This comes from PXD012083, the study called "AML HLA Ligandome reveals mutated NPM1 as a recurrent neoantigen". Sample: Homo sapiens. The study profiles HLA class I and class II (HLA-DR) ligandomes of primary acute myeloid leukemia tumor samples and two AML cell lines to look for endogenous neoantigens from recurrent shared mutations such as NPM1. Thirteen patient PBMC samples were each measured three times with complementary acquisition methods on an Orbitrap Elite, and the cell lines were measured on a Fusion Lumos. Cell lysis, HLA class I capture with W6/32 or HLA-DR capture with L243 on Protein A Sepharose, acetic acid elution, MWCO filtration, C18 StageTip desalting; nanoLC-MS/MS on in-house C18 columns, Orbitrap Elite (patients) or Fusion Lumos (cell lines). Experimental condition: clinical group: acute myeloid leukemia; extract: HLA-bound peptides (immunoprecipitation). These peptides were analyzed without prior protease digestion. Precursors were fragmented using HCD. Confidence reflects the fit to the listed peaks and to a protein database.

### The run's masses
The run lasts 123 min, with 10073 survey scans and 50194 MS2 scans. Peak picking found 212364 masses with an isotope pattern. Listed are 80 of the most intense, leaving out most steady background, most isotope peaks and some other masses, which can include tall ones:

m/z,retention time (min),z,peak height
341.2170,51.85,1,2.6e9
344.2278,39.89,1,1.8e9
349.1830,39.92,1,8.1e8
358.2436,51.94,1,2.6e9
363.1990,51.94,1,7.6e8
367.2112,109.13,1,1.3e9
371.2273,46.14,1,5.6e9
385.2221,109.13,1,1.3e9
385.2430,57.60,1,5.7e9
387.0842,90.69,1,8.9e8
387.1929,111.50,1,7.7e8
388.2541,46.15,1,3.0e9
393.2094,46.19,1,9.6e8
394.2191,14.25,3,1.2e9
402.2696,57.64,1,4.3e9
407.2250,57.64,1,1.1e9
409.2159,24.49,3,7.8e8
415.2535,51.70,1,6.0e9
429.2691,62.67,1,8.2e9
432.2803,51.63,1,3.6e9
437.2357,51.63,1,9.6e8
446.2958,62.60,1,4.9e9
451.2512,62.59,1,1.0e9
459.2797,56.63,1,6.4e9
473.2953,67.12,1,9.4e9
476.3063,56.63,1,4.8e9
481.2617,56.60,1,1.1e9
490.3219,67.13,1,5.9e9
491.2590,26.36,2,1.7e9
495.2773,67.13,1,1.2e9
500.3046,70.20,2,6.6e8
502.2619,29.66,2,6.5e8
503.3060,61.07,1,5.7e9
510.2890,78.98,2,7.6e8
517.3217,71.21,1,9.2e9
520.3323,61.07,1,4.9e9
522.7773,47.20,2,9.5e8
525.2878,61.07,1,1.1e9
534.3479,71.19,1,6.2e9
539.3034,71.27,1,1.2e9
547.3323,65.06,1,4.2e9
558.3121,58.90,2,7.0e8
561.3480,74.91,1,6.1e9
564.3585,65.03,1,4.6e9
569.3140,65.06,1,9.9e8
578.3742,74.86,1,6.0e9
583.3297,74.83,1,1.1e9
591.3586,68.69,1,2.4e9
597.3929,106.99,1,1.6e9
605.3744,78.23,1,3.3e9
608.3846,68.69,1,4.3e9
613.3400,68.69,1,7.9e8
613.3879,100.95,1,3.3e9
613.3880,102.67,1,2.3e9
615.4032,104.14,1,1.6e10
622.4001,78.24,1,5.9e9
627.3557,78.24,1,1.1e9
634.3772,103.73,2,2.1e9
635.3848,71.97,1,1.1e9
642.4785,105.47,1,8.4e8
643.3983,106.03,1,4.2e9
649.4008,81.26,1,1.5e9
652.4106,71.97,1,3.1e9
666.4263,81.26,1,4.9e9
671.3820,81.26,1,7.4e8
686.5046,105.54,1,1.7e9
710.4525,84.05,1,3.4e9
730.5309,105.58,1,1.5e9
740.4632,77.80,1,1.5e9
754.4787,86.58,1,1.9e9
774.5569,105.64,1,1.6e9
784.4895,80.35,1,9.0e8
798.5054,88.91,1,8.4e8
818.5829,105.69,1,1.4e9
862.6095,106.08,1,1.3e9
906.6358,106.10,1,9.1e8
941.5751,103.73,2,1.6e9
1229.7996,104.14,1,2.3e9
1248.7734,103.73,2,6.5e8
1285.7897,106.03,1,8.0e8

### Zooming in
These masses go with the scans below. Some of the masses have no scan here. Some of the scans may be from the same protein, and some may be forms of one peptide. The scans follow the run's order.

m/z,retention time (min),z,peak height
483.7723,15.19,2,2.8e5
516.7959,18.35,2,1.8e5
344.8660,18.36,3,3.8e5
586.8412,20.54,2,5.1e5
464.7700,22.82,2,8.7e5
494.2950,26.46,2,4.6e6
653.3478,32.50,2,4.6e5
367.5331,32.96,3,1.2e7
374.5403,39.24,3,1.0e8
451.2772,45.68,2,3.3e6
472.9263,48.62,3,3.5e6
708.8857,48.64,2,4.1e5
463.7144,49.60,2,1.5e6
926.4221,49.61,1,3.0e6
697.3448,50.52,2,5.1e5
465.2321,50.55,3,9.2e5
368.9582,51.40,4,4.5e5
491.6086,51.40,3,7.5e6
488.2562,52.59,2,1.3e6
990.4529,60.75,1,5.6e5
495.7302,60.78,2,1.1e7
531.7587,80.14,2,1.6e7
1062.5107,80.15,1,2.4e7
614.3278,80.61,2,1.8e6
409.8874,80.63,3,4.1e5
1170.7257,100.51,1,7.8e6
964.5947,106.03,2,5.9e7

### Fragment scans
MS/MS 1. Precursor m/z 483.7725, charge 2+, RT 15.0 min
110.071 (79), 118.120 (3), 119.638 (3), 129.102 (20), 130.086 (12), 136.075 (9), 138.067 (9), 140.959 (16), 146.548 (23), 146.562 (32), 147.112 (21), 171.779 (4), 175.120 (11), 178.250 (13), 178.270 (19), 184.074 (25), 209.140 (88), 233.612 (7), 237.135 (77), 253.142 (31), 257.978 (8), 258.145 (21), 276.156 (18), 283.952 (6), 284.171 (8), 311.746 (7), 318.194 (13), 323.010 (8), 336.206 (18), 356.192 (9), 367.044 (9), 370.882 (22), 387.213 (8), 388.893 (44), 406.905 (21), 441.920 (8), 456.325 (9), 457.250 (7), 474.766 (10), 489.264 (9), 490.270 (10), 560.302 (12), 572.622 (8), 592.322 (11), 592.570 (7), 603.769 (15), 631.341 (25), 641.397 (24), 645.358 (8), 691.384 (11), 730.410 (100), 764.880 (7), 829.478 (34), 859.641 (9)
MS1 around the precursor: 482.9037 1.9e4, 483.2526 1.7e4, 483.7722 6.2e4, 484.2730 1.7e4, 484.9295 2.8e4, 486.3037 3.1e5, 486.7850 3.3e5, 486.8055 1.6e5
Proposed peptides:
1. HVVAAGGVEK, probability 0.99
Ions assigned: 110.071 = immonium H; 129.102 = y1-H2O; 130.086 = y1-NH3; 147.112 = y1; 209.140 = a2; 237.135 = b2; 258.145 = y2-H2O; 276.156 = y2; 318.194 = b3-H2O; 336.206 = b3; 474.766 = parent-H2O++; 489.264 = y5; 560.302 = y6; 592.322 = b7; 631.341 = y7; 691.384 = b8; 730.410 = y8; 829.478 = y9

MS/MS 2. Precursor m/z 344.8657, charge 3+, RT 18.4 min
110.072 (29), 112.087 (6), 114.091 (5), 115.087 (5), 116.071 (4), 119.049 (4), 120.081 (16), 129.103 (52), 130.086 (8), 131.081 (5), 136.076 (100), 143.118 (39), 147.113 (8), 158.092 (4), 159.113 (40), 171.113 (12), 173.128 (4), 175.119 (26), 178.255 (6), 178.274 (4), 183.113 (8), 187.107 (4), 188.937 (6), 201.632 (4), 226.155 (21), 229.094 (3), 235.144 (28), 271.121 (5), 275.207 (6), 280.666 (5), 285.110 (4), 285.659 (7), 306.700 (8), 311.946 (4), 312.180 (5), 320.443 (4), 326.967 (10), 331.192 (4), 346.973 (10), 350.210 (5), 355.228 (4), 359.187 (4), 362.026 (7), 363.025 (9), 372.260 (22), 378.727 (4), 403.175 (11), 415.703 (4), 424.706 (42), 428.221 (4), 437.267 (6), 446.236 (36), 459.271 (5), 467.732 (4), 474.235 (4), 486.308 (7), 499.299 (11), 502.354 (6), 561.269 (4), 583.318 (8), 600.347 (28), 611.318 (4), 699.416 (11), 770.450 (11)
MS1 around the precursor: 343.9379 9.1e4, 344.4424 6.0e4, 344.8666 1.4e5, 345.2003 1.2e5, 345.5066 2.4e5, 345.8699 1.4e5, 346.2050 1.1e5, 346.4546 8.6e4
Proposed peptides:
1. YVAVNNPKK, probability 0.99
Ions assigned: 129.103 = y1-H2O; 130.086 = y1-NH3; 136.076 = immonium Y; 147.113 = y1; 235.144 = a2; 275.207 = y2; 350.210 = y6++; 372.260 = y3; 486.308 = y4; 583.318 = y5-NH3; 600.347 = y5; 699.416 = y6; 770.450 = y7

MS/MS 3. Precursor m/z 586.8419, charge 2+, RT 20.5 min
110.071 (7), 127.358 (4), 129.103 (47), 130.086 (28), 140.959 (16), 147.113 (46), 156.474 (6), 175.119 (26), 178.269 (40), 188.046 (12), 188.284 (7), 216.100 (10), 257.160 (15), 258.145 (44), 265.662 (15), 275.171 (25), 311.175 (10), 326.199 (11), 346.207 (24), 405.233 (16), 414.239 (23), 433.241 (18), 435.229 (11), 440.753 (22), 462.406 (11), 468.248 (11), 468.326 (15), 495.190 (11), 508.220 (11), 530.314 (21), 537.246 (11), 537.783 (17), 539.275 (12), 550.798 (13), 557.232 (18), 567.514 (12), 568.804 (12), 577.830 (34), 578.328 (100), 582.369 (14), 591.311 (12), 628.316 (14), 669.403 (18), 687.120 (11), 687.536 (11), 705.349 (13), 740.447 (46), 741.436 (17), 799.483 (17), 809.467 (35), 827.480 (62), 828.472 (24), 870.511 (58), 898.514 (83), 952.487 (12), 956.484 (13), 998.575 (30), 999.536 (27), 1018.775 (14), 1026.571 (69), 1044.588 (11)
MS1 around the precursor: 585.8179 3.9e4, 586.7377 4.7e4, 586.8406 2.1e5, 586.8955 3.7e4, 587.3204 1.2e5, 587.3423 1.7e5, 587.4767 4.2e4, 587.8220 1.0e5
Proposed peptides:
1. RVLVNSASAQK, probability 0.99
Ions assigned: 129.103 = y1-H2O; 130.086 = y1-NH3; 147.113 = y1; 257.160 = y2-H2O; 258.145 = y2-NH3; 275.171 = y2; 326.199 = b6-H2O++; 346.207 = y3; 405.233 = b8-H2O++; 414.239 = b8++; 433.241 = y4; 440.753 = b9-H2O++; 468.326 = b4; 577.830 = parent-H2O++; 578.328 = parent-NH3++; 582.369 = b5; 591.311 = y6; 669.403 = b6; 705.349 = y7; 740.447 = b7; 799.483 = a8; 809.467 = b8-H2O; 827.480 = b8; 870.511 = a9; 898.514 = b9; 998.575 = y10-H2O; 999.536 = y10-NH3; 1026.571 = b10

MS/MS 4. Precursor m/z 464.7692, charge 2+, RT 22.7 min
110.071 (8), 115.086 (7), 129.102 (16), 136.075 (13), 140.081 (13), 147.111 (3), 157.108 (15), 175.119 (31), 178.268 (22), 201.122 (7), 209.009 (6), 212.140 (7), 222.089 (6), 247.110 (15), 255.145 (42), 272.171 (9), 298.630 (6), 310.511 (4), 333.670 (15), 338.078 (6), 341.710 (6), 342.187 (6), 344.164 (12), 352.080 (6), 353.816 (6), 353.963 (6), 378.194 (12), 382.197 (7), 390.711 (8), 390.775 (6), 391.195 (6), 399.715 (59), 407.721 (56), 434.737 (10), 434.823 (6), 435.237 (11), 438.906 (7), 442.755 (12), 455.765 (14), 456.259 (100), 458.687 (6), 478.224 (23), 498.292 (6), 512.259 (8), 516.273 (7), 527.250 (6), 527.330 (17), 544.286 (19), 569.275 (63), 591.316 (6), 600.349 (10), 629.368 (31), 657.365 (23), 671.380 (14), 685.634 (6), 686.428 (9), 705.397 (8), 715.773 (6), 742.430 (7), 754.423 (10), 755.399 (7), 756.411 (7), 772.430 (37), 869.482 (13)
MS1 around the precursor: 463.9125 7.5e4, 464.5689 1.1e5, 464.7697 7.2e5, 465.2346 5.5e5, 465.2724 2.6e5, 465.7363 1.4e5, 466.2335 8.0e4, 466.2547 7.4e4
Proposed peptides: no confident match

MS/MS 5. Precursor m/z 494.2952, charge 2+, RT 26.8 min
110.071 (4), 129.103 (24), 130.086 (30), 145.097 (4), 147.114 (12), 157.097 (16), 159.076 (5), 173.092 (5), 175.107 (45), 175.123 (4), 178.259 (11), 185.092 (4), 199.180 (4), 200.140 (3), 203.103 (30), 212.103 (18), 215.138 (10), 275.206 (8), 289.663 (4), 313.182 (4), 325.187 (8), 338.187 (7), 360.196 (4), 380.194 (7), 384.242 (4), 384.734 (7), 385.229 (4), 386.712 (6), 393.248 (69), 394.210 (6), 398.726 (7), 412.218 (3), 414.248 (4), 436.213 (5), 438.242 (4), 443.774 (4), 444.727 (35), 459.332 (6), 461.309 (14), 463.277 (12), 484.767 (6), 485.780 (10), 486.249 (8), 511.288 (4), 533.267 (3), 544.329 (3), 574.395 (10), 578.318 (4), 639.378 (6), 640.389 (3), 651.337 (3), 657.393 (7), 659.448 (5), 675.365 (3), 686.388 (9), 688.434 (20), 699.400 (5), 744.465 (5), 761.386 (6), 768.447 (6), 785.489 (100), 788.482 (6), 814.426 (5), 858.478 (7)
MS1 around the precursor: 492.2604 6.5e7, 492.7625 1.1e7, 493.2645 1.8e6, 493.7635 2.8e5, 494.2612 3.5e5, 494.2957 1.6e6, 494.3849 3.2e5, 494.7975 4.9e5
Proposed peptides:
1. TTPNISVKK, probability 0.99
Ions assigned: 129.103 = y1-H2O; 130.086 = y1-NH3; 147.114 = y1; 175.107 = a2; 185.092 = b2-H2O; 203.103 = b2; 212.103 = int(PN); 275.206 = y2; 325.187 = int(PNI); 384.242 = y7-H2O++; 384.734 = y7-NH3++; 393.248 = y7++; 412.218 = int(PNIS); 443.774 = y8++; 461.309 = y4; 485.780 = parent-NH3++; 511.288 = int(PNISV); 574.395 = y5; 688.434 = y6; 785.489 = y7

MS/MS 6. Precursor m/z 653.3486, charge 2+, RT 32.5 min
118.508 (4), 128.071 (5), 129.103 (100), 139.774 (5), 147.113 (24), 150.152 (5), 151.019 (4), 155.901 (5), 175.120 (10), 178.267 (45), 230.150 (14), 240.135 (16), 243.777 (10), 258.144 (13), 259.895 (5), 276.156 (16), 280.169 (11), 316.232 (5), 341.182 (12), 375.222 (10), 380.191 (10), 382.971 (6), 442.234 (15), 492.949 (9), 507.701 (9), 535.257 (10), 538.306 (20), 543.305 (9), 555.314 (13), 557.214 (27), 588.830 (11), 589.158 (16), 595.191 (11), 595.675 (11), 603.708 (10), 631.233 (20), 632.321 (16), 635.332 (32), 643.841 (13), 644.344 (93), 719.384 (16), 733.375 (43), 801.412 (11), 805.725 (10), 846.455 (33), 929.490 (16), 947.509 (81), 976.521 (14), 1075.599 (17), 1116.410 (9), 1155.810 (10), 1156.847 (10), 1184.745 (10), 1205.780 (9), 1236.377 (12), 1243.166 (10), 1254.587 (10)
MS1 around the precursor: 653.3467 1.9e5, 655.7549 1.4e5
Proposed peptides:
1. ETKTLTQEVEK, probability 0.99
Ions assigned: 129.103 = y1-H2O; 147.113 = y1; 230.150 = int(TK); 258.144 = y2-H2O; 276.156 = y2; 341.182 = b3-H2O; 375.222 = y3; 442.234 = b4-H2O; 538.306 = y9++; 555.314 = b5-H2O; 588.830 = y10++; 632.321 = y5; 644.344 = parent-H2O++; 733.375 = y6; 846.455 = y7; 929.490 = y8-H2O; 947.509 = y8; 1075.599 = y9

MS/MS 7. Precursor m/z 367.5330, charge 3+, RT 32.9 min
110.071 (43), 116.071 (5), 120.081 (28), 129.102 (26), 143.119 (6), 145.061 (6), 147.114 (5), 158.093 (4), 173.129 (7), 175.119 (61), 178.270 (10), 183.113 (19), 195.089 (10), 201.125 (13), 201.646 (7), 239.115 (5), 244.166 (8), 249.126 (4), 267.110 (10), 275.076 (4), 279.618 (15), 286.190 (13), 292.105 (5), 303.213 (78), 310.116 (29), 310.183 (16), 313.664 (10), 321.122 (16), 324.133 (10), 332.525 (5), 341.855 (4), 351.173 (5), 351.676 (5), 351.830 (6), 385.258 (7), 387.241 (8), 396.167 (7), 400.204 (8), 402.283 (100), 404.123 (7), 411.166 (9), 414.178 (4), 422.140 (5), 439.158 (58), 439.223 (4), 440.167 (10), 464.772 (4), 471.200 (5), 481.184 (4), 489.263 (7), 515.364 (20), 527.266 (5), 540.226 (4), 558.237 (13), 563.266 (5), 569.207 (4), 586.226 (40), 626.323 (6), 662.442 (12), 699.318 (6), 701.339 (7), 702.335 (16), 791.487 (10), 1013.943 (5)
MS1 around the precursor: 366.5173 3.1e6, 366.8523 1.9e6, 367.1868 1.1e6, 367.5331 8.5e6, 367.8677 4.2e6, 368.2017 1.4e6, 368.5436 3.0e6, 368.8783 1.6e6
Proposed peptides:
1. DGHEFIVKR, probability 0.99
Ions assigned: 110.071 = immonium H; 120.081 = immonium F; 145.061 = a2; 158.093 = y1-NH3; 175.119 = y1; 195.089 = int(GH); 201.646 = y3++; 239.115 = int(HE-CO); 267.110 = int(HE); 286.190 = y2-NH3; 292.105 = b3-H2O; 303.213 = y2; 310.116 = b3; 310.183 = y7+++; 324.133 = int(GHE); 385.258 = y3-NH3; 387.241 = y6-H2O++; 396.167 = int(HEF-H2O); 402.283 = y3; 411.166 = a4; 414.178 = int(HEF); 439.158 = b4; 464.772 = y7++; 471.200 = int(GHEF); 515.364 = y4; 527.266 = int(HEFI); 586.226 = b5; 662.442 = y5; 699.318 = b6; 791.487 = y6

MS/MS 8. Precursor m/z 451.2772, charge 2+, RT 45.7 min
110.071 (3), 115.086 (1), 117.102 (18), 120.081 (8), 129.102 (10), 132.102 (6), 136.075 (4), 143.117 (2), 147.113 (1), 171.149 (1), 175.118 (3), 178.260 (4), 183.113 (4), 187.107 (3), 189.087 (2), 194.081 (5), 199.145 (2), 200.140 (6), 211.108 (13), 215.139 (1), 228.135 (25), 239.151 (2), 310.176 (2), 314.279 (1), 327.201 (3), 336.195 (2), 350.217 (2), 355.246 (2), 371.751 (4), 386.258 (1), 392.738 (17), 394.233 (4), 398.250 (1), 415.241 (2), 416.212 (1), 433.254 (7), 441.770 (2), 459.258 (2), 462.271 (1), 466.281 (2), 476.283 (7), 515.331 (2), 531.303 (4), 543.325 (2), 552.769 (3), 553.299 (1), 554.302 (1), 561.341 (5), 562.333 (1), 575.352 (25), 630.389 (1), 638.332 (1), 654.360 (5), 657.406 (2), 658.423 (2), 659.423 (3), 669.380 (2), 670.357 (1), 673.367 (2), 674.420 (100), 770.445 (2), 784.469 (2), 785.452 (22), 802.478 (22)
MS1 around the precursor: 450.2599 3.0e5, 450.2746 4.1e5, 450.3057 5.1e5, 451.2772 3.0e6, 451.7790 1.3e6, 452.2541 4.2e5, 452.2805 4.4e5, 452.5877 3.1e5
Proposed peptides:
1. VQVVRSTL, probability 0.99
Ions assigned: 132.102 = y1; 171.149 = int(VV-CO); 189.087 = int(ST); 199.145 = int(VV); 200.140 = a2; 211.108 = b2-NH3; 215.139 = y2-H2O; 228.135 = b2; 310.176 = b3-NH3; 327.201 = b3; 355.246 = int(VVR); 392.738 = y7-H2O++; 459.258 = y4-NH3; 476.283 = y4; 575.352 = y5; 674.420 = y6; 770.445 = b7; 784.469 = y7-H2O; 785.452 = y7-NH3; 802.478 = y7

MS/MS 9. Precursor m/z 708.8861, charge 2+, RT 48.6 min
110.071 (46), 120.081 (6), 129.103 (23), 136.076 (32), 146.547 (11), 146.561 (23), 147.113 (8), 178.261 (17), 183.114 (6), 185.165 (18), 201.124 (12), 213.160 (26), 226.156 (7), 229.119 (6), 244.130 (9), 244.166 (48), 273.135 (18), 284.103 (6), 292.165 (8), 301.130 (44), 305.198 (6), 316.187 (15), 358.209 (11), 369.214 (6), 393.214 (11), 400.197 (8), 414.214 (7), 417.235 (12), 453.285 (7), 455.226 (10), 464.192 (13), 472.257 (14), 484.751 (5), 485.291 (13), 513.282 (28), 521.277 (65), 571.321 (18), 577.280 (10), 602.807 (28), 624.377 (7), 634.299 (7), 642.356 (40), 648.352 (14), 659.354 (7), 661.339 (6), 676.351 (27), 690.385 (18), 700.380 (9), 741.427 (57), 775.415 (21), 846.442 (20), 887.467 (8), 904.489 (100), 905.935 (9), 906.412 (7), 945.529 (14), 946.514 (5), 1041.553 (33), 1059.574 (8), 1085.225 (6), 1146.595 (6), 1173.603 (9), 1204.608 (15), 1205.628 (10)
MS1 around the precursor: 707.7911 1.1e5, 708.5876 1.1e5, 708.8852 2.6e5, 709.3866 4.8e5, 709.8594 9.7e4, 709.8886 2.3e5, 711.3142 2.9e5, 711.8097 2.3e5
Proposed peptides:
1. VLYHYVAVNNPK, probability 0.99
Ions assigned: 110.071 = immonium H; 129.103 = y1-H2O; 136.076 = immonium Y; 147.113 = y1; 185.165 = a2; 213.160 = b2; 226.156 = y2-H2O; 244.166 = y2; 273.135 = int(YH-CO); 301.130 = int(YH); 358.209 = y3; 400.197 = int(HYV); 414.214 = int(LYH); 455.226 = y4-NH3; 464.192 = int(YHY); 472.257 = y4; 485.291 = a4; 513.282 = b4; 521.277 = y9++; 571.321 = y5; 577.280 = int(LYHY); 602.807 = y10++; 642.356 = y6; 648.352 = a5; 659.354 = y11++; 676.351 = b5; 700.380 = parent-NH3++; 741.427 = y7; 775.415 = b6; 846.442 = b7; 887.467 = y8-NH3; 904.489 = y8; 945.529 = b8; 1041.553 = y9; 1059.574 = b9; 1173.603 = b10; 1204.608 = y10

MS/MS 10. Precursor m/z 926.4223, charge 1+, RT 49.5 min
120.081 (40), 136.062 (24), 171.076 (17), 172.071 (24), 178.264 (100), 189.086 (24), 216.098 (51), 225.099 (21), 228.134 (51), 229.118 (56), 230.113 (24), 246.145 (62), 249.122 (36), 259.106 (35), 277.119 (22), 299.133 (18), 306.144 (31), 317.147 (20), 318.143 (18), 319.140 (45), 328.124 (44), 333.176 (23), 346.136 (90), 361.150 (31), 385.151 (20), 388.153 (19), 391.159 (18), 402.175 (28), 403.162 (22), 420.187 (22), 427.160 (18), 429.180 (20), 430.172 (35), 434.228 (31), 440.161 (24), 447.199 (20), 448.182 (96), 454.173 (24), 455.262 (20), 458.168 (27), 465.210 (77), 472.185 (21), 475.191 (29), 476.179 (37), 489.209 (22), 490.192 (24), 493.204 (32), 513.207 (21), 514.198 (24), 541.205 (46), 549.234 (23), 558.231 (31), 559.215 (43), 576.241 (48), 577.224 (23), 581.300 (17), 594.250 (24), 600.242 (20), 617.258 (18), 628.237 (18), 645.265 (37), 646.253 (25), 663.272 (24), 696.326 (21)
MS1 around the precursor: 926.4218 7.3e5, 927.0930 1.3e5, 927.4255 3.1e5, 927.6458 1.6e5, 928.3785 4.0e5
Proposed peptides:
1. SSNGFTSQV, probability 0.99
Ions assigned: 120.081 = immonium F; 228.134 = y2-H2O; 246.145 = y2; 259.106 = int(SNG); 299.133 = int(TSQ-H2O); 306.144 = int(GFT); 317.147 = int(TSQ); 318.143 = a4; 319.140 = int(NGF); 328.124 = b4-H2O; 333.176 = y3; 346.136 = b4; 420.187 = int(NGFT); 434.228 = y4; 465.210 = a5; 475.191 = b5-H2O; 476.179 = b5-NH3; 493.204 = b5; 576.241 = b6-H2O; 577.224 = b6-NH3; 581.300 = y5; 594.250 = b6; 663.272 = b7-H2O

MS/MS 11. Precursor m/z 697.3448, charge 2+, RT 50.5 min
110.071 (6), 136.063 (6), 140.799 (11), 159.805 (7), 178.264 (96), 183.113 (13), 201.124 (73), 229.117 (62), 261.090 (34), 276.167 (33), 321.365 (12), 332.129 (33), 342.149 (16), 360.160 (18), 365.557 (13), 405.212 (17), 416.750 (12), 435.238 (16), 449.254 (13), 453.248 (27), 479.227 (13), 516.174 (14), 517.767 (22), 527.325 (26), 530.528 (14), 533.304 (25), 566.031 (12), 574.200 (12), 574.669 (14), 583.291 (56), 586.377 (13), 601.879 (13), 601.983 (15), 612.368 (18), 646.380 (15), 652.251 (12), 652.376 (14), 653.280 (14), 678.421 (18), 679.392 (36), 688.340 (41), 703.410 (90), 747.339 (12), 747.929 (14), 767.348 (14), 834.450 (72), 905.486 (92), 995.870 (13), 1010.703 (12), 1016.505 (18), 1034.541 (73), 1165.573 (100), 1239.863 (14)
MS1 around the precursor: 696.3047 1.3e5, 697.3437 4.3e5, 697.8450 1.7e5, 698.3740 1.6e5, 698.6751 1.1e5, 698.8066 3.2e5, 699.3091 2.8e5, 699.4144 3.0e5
Proposed peptides:
1. EVMEAMGIKETR, probability 0.99
Ions assigned: 201.124 = a2; 229.117 = b2; 261.090 = int(ME); 276.167 = y2; 332.129 = int(MEA); 342.149 = b3-H2O; 360.160 = b3; 405.212 = y3; 453.248 = y8++; 517.767 = y9++; 533.304 = y4; 583.291 = y10++; 646.380 = y5; 688.340 = parent-H2O++; 703.410 = y6; 834.450 = y7; 905.486 = y8; 1034.541 = y9; 1165.573 = y10

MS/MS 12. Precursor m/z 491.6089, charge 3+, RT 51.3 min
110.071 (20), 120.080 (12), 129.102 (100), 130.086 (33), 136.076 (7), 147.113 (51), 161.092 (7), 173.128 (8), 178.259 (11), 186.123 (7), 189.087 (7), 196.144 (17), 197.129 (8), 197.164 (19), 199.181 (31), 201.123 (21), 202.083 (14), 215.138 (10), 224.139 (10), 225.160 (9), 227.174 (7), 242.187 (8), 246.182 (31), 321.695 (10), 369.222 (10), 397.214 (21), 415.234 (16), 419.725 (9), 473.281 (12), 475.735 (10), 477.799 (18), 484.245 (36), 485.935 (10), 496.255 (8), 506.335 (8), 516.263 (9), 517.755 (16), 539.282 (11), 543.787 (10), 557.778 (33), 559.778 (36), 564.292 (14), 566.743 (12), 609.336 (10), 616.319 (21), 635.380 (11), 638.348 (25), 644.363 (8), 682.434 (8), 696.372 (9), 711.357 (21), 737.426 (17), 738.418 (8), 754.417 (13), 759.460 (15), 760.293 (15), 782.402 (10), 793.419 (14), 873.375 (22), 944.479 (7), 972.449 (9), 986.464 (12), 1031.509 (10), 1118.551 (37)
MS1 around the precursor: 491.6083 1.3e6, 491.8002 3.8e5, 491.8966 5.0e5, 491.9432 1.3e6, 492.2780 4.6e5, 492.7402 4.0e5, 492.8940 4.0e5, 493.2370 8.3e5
Proposed peptides:
1. KLISSDGHEFIVK, probability 0.99
Ions assigned: 110.071 = immonium H; 120.080 = immonium F; 129.102 = y1-H2O; 130.086 = y1-NH3; 147.113 = y1; 173.128 = int(IS-CO); 199.181 = int(LI-CO); 201.123 = int(IS); 225.160 = b2-NH3; 227.174 = int(LI); 242.187 = b2; 246.182 = y2; 415.234 = y7++; 419.725 = b8++; 475.735 = b9-NH3++; 484.245 = b9++; 485.935 = parent-NH3+++; 506.335 = y4; 516.263 = y9++; 557.778 = b10++; 559.778 = y10++; 616.319 = y11++; 635.380 = y5; 644.363 = b6; 754.417 = y6-H2O; 944.479 = y8; 1031.509 = y9; 1118.551 = y10

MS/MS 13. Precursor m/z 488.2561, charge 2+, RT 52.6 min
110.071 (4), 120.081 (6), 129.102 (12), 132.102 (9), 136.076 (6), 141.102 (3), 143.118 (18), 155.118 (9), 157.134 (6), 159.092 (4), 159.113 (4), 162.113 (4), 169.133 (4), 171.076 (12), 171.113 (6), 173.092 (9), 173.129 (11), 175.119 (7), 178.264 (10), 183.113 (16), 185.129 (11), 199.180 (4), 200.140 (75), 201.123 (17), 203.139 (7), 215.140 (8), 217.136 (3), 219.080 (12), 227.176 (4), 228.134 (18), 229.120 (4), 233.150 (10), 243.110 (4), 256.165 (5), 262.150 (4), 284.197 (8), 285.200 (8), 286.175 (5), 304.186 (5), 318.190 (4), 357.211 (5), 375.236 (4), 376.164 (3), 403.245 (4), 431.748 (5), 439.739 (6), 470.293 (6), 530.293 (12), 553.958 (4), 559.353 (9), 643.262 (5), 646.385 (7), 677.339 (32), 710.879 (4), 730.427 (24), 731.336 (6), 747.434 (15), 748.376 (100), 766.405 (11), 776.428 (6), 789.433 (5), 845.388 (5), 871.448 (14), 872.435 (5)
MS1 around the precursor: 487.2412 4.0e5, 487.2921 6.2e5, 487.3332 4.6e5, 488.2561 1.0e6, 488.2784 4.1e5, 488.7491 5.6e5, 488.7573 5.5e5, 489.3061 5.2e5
Proposed peptides:
1. NIAGNIMSR, probability 0.95
Ions assigned: 175.119 = y1; 200.140 = a2; 228.134 = b2; 243.110 = int(AGN); 262.150 = y2; 376.164 = y3-NH3; 677.339 = y6; 748.376 = y7

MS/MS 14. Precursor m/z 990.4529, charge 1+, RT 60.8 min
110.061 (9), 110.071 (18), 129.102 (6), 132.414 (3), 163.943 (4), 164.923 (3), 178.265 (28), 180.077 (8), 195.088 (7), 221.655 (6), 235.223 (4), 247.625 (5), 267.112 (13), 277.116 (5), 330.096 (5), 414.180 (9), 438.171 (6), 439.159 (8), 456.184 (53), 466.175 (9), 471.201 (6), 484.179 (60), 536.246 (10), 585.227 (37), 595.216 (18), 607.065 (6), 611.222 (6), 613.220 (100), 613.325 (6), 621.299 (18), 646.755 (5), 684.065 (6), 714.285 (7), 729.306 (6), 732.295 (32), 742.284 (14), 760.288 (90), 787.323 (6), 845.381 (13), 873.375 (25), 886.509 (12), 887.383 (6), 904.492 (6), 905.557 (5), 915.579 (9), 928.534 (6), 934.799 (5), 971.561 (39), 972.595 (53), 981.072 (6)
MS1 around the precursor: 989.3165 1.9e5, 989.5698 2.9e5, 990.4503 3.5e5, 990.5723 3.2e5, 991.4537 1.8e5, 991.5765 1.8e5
Proposed peptides:
1. SSDGHEFIV, probability 0.95
Ions assigned: 110.071 = immonium H; 195.088 = int(GH); 277.116 = int(EF); 414.180 = int(HEF); 439.159 = int(DGHE); 456.184 = a5; 466.175 = b5-H2O; 471.201 = int(GHEF); 484.179 = b5; 585.227 = a6; 595.216 = b6-H2O; 613.220 = b6; 732.295 = a7; 742.284 = b7-H2O; 760.288 = b7; 845.381 = a8; 873.375 = b8

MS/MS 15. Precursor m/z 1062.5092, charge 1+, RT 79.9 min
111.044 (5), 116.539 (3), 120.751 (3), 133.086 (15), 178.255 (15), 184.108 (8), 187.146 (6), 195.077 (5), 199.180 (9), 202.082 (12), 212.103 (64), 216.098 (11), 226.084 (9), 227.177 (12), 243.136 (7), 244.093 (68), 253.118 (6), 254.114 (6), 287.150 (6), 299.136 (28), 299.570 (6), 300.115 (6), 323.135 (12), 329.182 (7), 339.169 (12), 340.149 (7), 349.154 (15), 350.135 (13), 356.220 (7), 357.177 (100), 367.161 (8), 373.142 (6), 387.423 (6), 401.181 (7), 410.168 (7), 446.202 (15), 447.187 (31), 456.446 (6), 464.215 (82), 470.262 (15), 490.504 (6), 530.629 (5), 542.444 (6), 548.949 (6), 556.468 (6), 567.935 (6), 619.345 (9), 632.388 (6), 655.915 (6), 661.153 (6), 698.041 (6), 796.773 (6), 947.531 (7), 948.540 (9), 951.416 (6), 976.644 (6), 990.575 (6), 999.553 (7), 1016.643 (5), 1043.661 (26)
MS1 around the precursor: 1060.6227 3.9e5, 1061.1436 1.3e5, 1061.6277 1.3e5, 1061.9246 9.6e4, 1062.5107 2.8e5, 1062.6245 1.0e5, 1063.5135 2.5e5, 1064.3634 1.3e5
Proposed peptides:
1. NELLEPNSF, probability 0.99
Ions assigned: 184.108 = int(PN-CO); 199.180 = int(LL-CO); 202.082 = int(NS); 212.103 = int(PN); 216.098 = a2; 227.177 = int(LL); 243.136 = int(EL); 244.093 = b2; 253.118 = y2; 299.136 = int(PNS); 329.182 = a3; 356.220 = int(ELL); 357.177 = b3; 367.161 = y3; 446.202 = y4-H2O; 447.187 = y4-NH3; 464.215 = y4; 470.262 = b4

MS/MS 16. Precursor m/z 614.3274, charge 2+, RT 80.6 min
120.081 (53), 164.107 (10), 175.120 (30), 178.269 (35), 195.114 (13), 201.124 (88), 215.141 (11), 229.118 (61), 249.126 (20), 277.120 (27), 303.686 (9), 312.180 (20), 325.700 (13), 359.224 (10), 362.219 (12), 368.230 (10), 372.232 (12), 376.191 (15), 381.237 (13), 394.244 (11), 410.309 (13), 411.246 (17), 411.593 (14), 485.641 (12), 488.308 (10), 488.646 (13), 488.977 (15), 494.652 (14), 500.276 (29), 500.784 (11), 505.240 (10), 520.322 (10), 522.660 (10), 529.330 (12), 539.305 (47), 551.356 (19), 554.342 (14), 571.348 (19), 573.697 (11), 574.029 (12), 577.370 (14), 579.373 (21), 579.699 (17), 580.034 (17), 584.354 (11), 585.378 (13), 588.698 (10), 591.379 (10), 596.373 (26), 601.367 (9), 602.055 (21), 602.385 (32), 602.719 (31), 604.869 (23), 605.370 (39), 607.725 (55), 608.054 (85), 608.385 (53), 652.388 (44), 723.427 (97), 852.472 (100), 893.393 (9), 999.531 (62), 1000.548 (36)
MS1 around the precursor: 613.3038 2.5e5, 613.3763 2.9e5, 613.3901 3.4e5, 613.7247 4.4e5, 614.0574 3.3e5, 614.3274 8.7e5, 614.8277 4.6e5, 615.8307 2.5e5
Proposed peptides:
1. DLFEALQVHR, probability 0.99
Ions assigned: 120.081 = immonium F; 175.120 = y1; 201.124 = a2; 229.118 = b2; 249.126 = int(FE-CO); 277.120 = int(FE); 312.180 = y2; 362.219 = y6++; 376.191 = b3; 411.246 = y3; 500.276 = y8++; 539.305 = y4; 652.388 = y5; 723.427 = y6; 852.472 = y7; 999.531 = y8

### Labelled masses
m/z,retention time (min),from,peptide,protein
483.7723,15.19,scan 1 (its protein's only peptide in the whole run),HVVAAGGVEK,QPRT (rests on one peptide)
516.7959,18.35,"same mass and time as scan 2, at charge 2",YVAVNNPKK,OST4
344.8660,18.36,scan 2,YVAVNNPKK,OST4
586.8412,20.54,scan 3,RVLVNSASAQK,CLASP2
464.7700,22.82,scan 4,unknown,-
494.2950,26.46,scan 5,TTPNISVKK,ELF1
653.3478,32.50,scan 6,ETKTLTQEVEK,ELF1
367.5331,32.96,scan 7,DGHEFIVKR,ELOC
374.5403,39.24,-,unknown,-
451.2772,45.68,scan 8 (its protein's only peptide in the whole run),VQVVRSTL,TENT5B (rests on one peptide)
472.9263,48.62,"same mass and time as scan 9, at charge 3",VLYHYVAVNNPK,OST4
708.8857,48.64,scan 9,VLYHYVAVNNPK,OST4
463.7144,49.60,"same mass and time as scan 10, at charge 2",SSNGFTSQV,ELF1
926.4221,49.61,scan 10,SSNGFTSQV,ELF1
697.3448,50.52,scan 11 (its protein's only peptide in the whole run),EVMEAMGIKETR,MRPL24 (rests on one peptide)
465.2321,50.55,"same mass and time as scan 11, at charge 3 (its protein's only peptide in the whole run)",EVMEAMGIKETR,MRPL24 (rests on one peptide)
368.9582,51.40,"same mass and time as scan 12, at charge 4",KLISSDGHEFIVK,ELOC
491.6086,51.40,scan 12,KLISSDGHEFIVK,ELOC
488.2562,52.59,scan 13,NIAGNIMSR,POLA1
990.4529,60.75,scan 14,SSDGHEFIV,ELOC
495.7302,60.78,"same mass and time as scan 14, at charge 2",SSDGHEFIV,ELOC
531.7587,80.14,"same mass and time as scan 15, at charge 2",NELLEPNSF,ELF1
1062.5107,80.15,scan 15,NELLEPNSF,ELF1
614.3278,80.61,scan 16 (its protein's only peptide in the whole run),DLFEALQVHR,TADA1 (rests on one peptide)
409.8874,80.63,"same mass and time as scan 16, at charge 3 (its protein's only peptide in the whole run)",DLFEALQVHR,TADA1 (rests on one peptide)
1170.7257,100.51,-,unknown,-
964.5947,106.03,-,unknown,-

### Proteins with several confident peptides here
- Scans 2 and 9: 2 peptides of Dolichyl-diphosphooligosaccharide--protein glycosyltransferase subunit 4 (OST4, P0C6T2). These scans cover residues 23-35 of its 37 residues.
- Scans 5, 6, 10 and 15: 4 peptides of ETS-related transcription factor Elf-1 (ELF1, P32519). These scans cover residues 190-198, 561-571, 598-606 and 611-619 of its 619 residues.
- Scans 7, 12 and 14: 3 peptides of Elongin-C (ELOC, Q15369). These scans cover residues 20-33 of its 112 residues.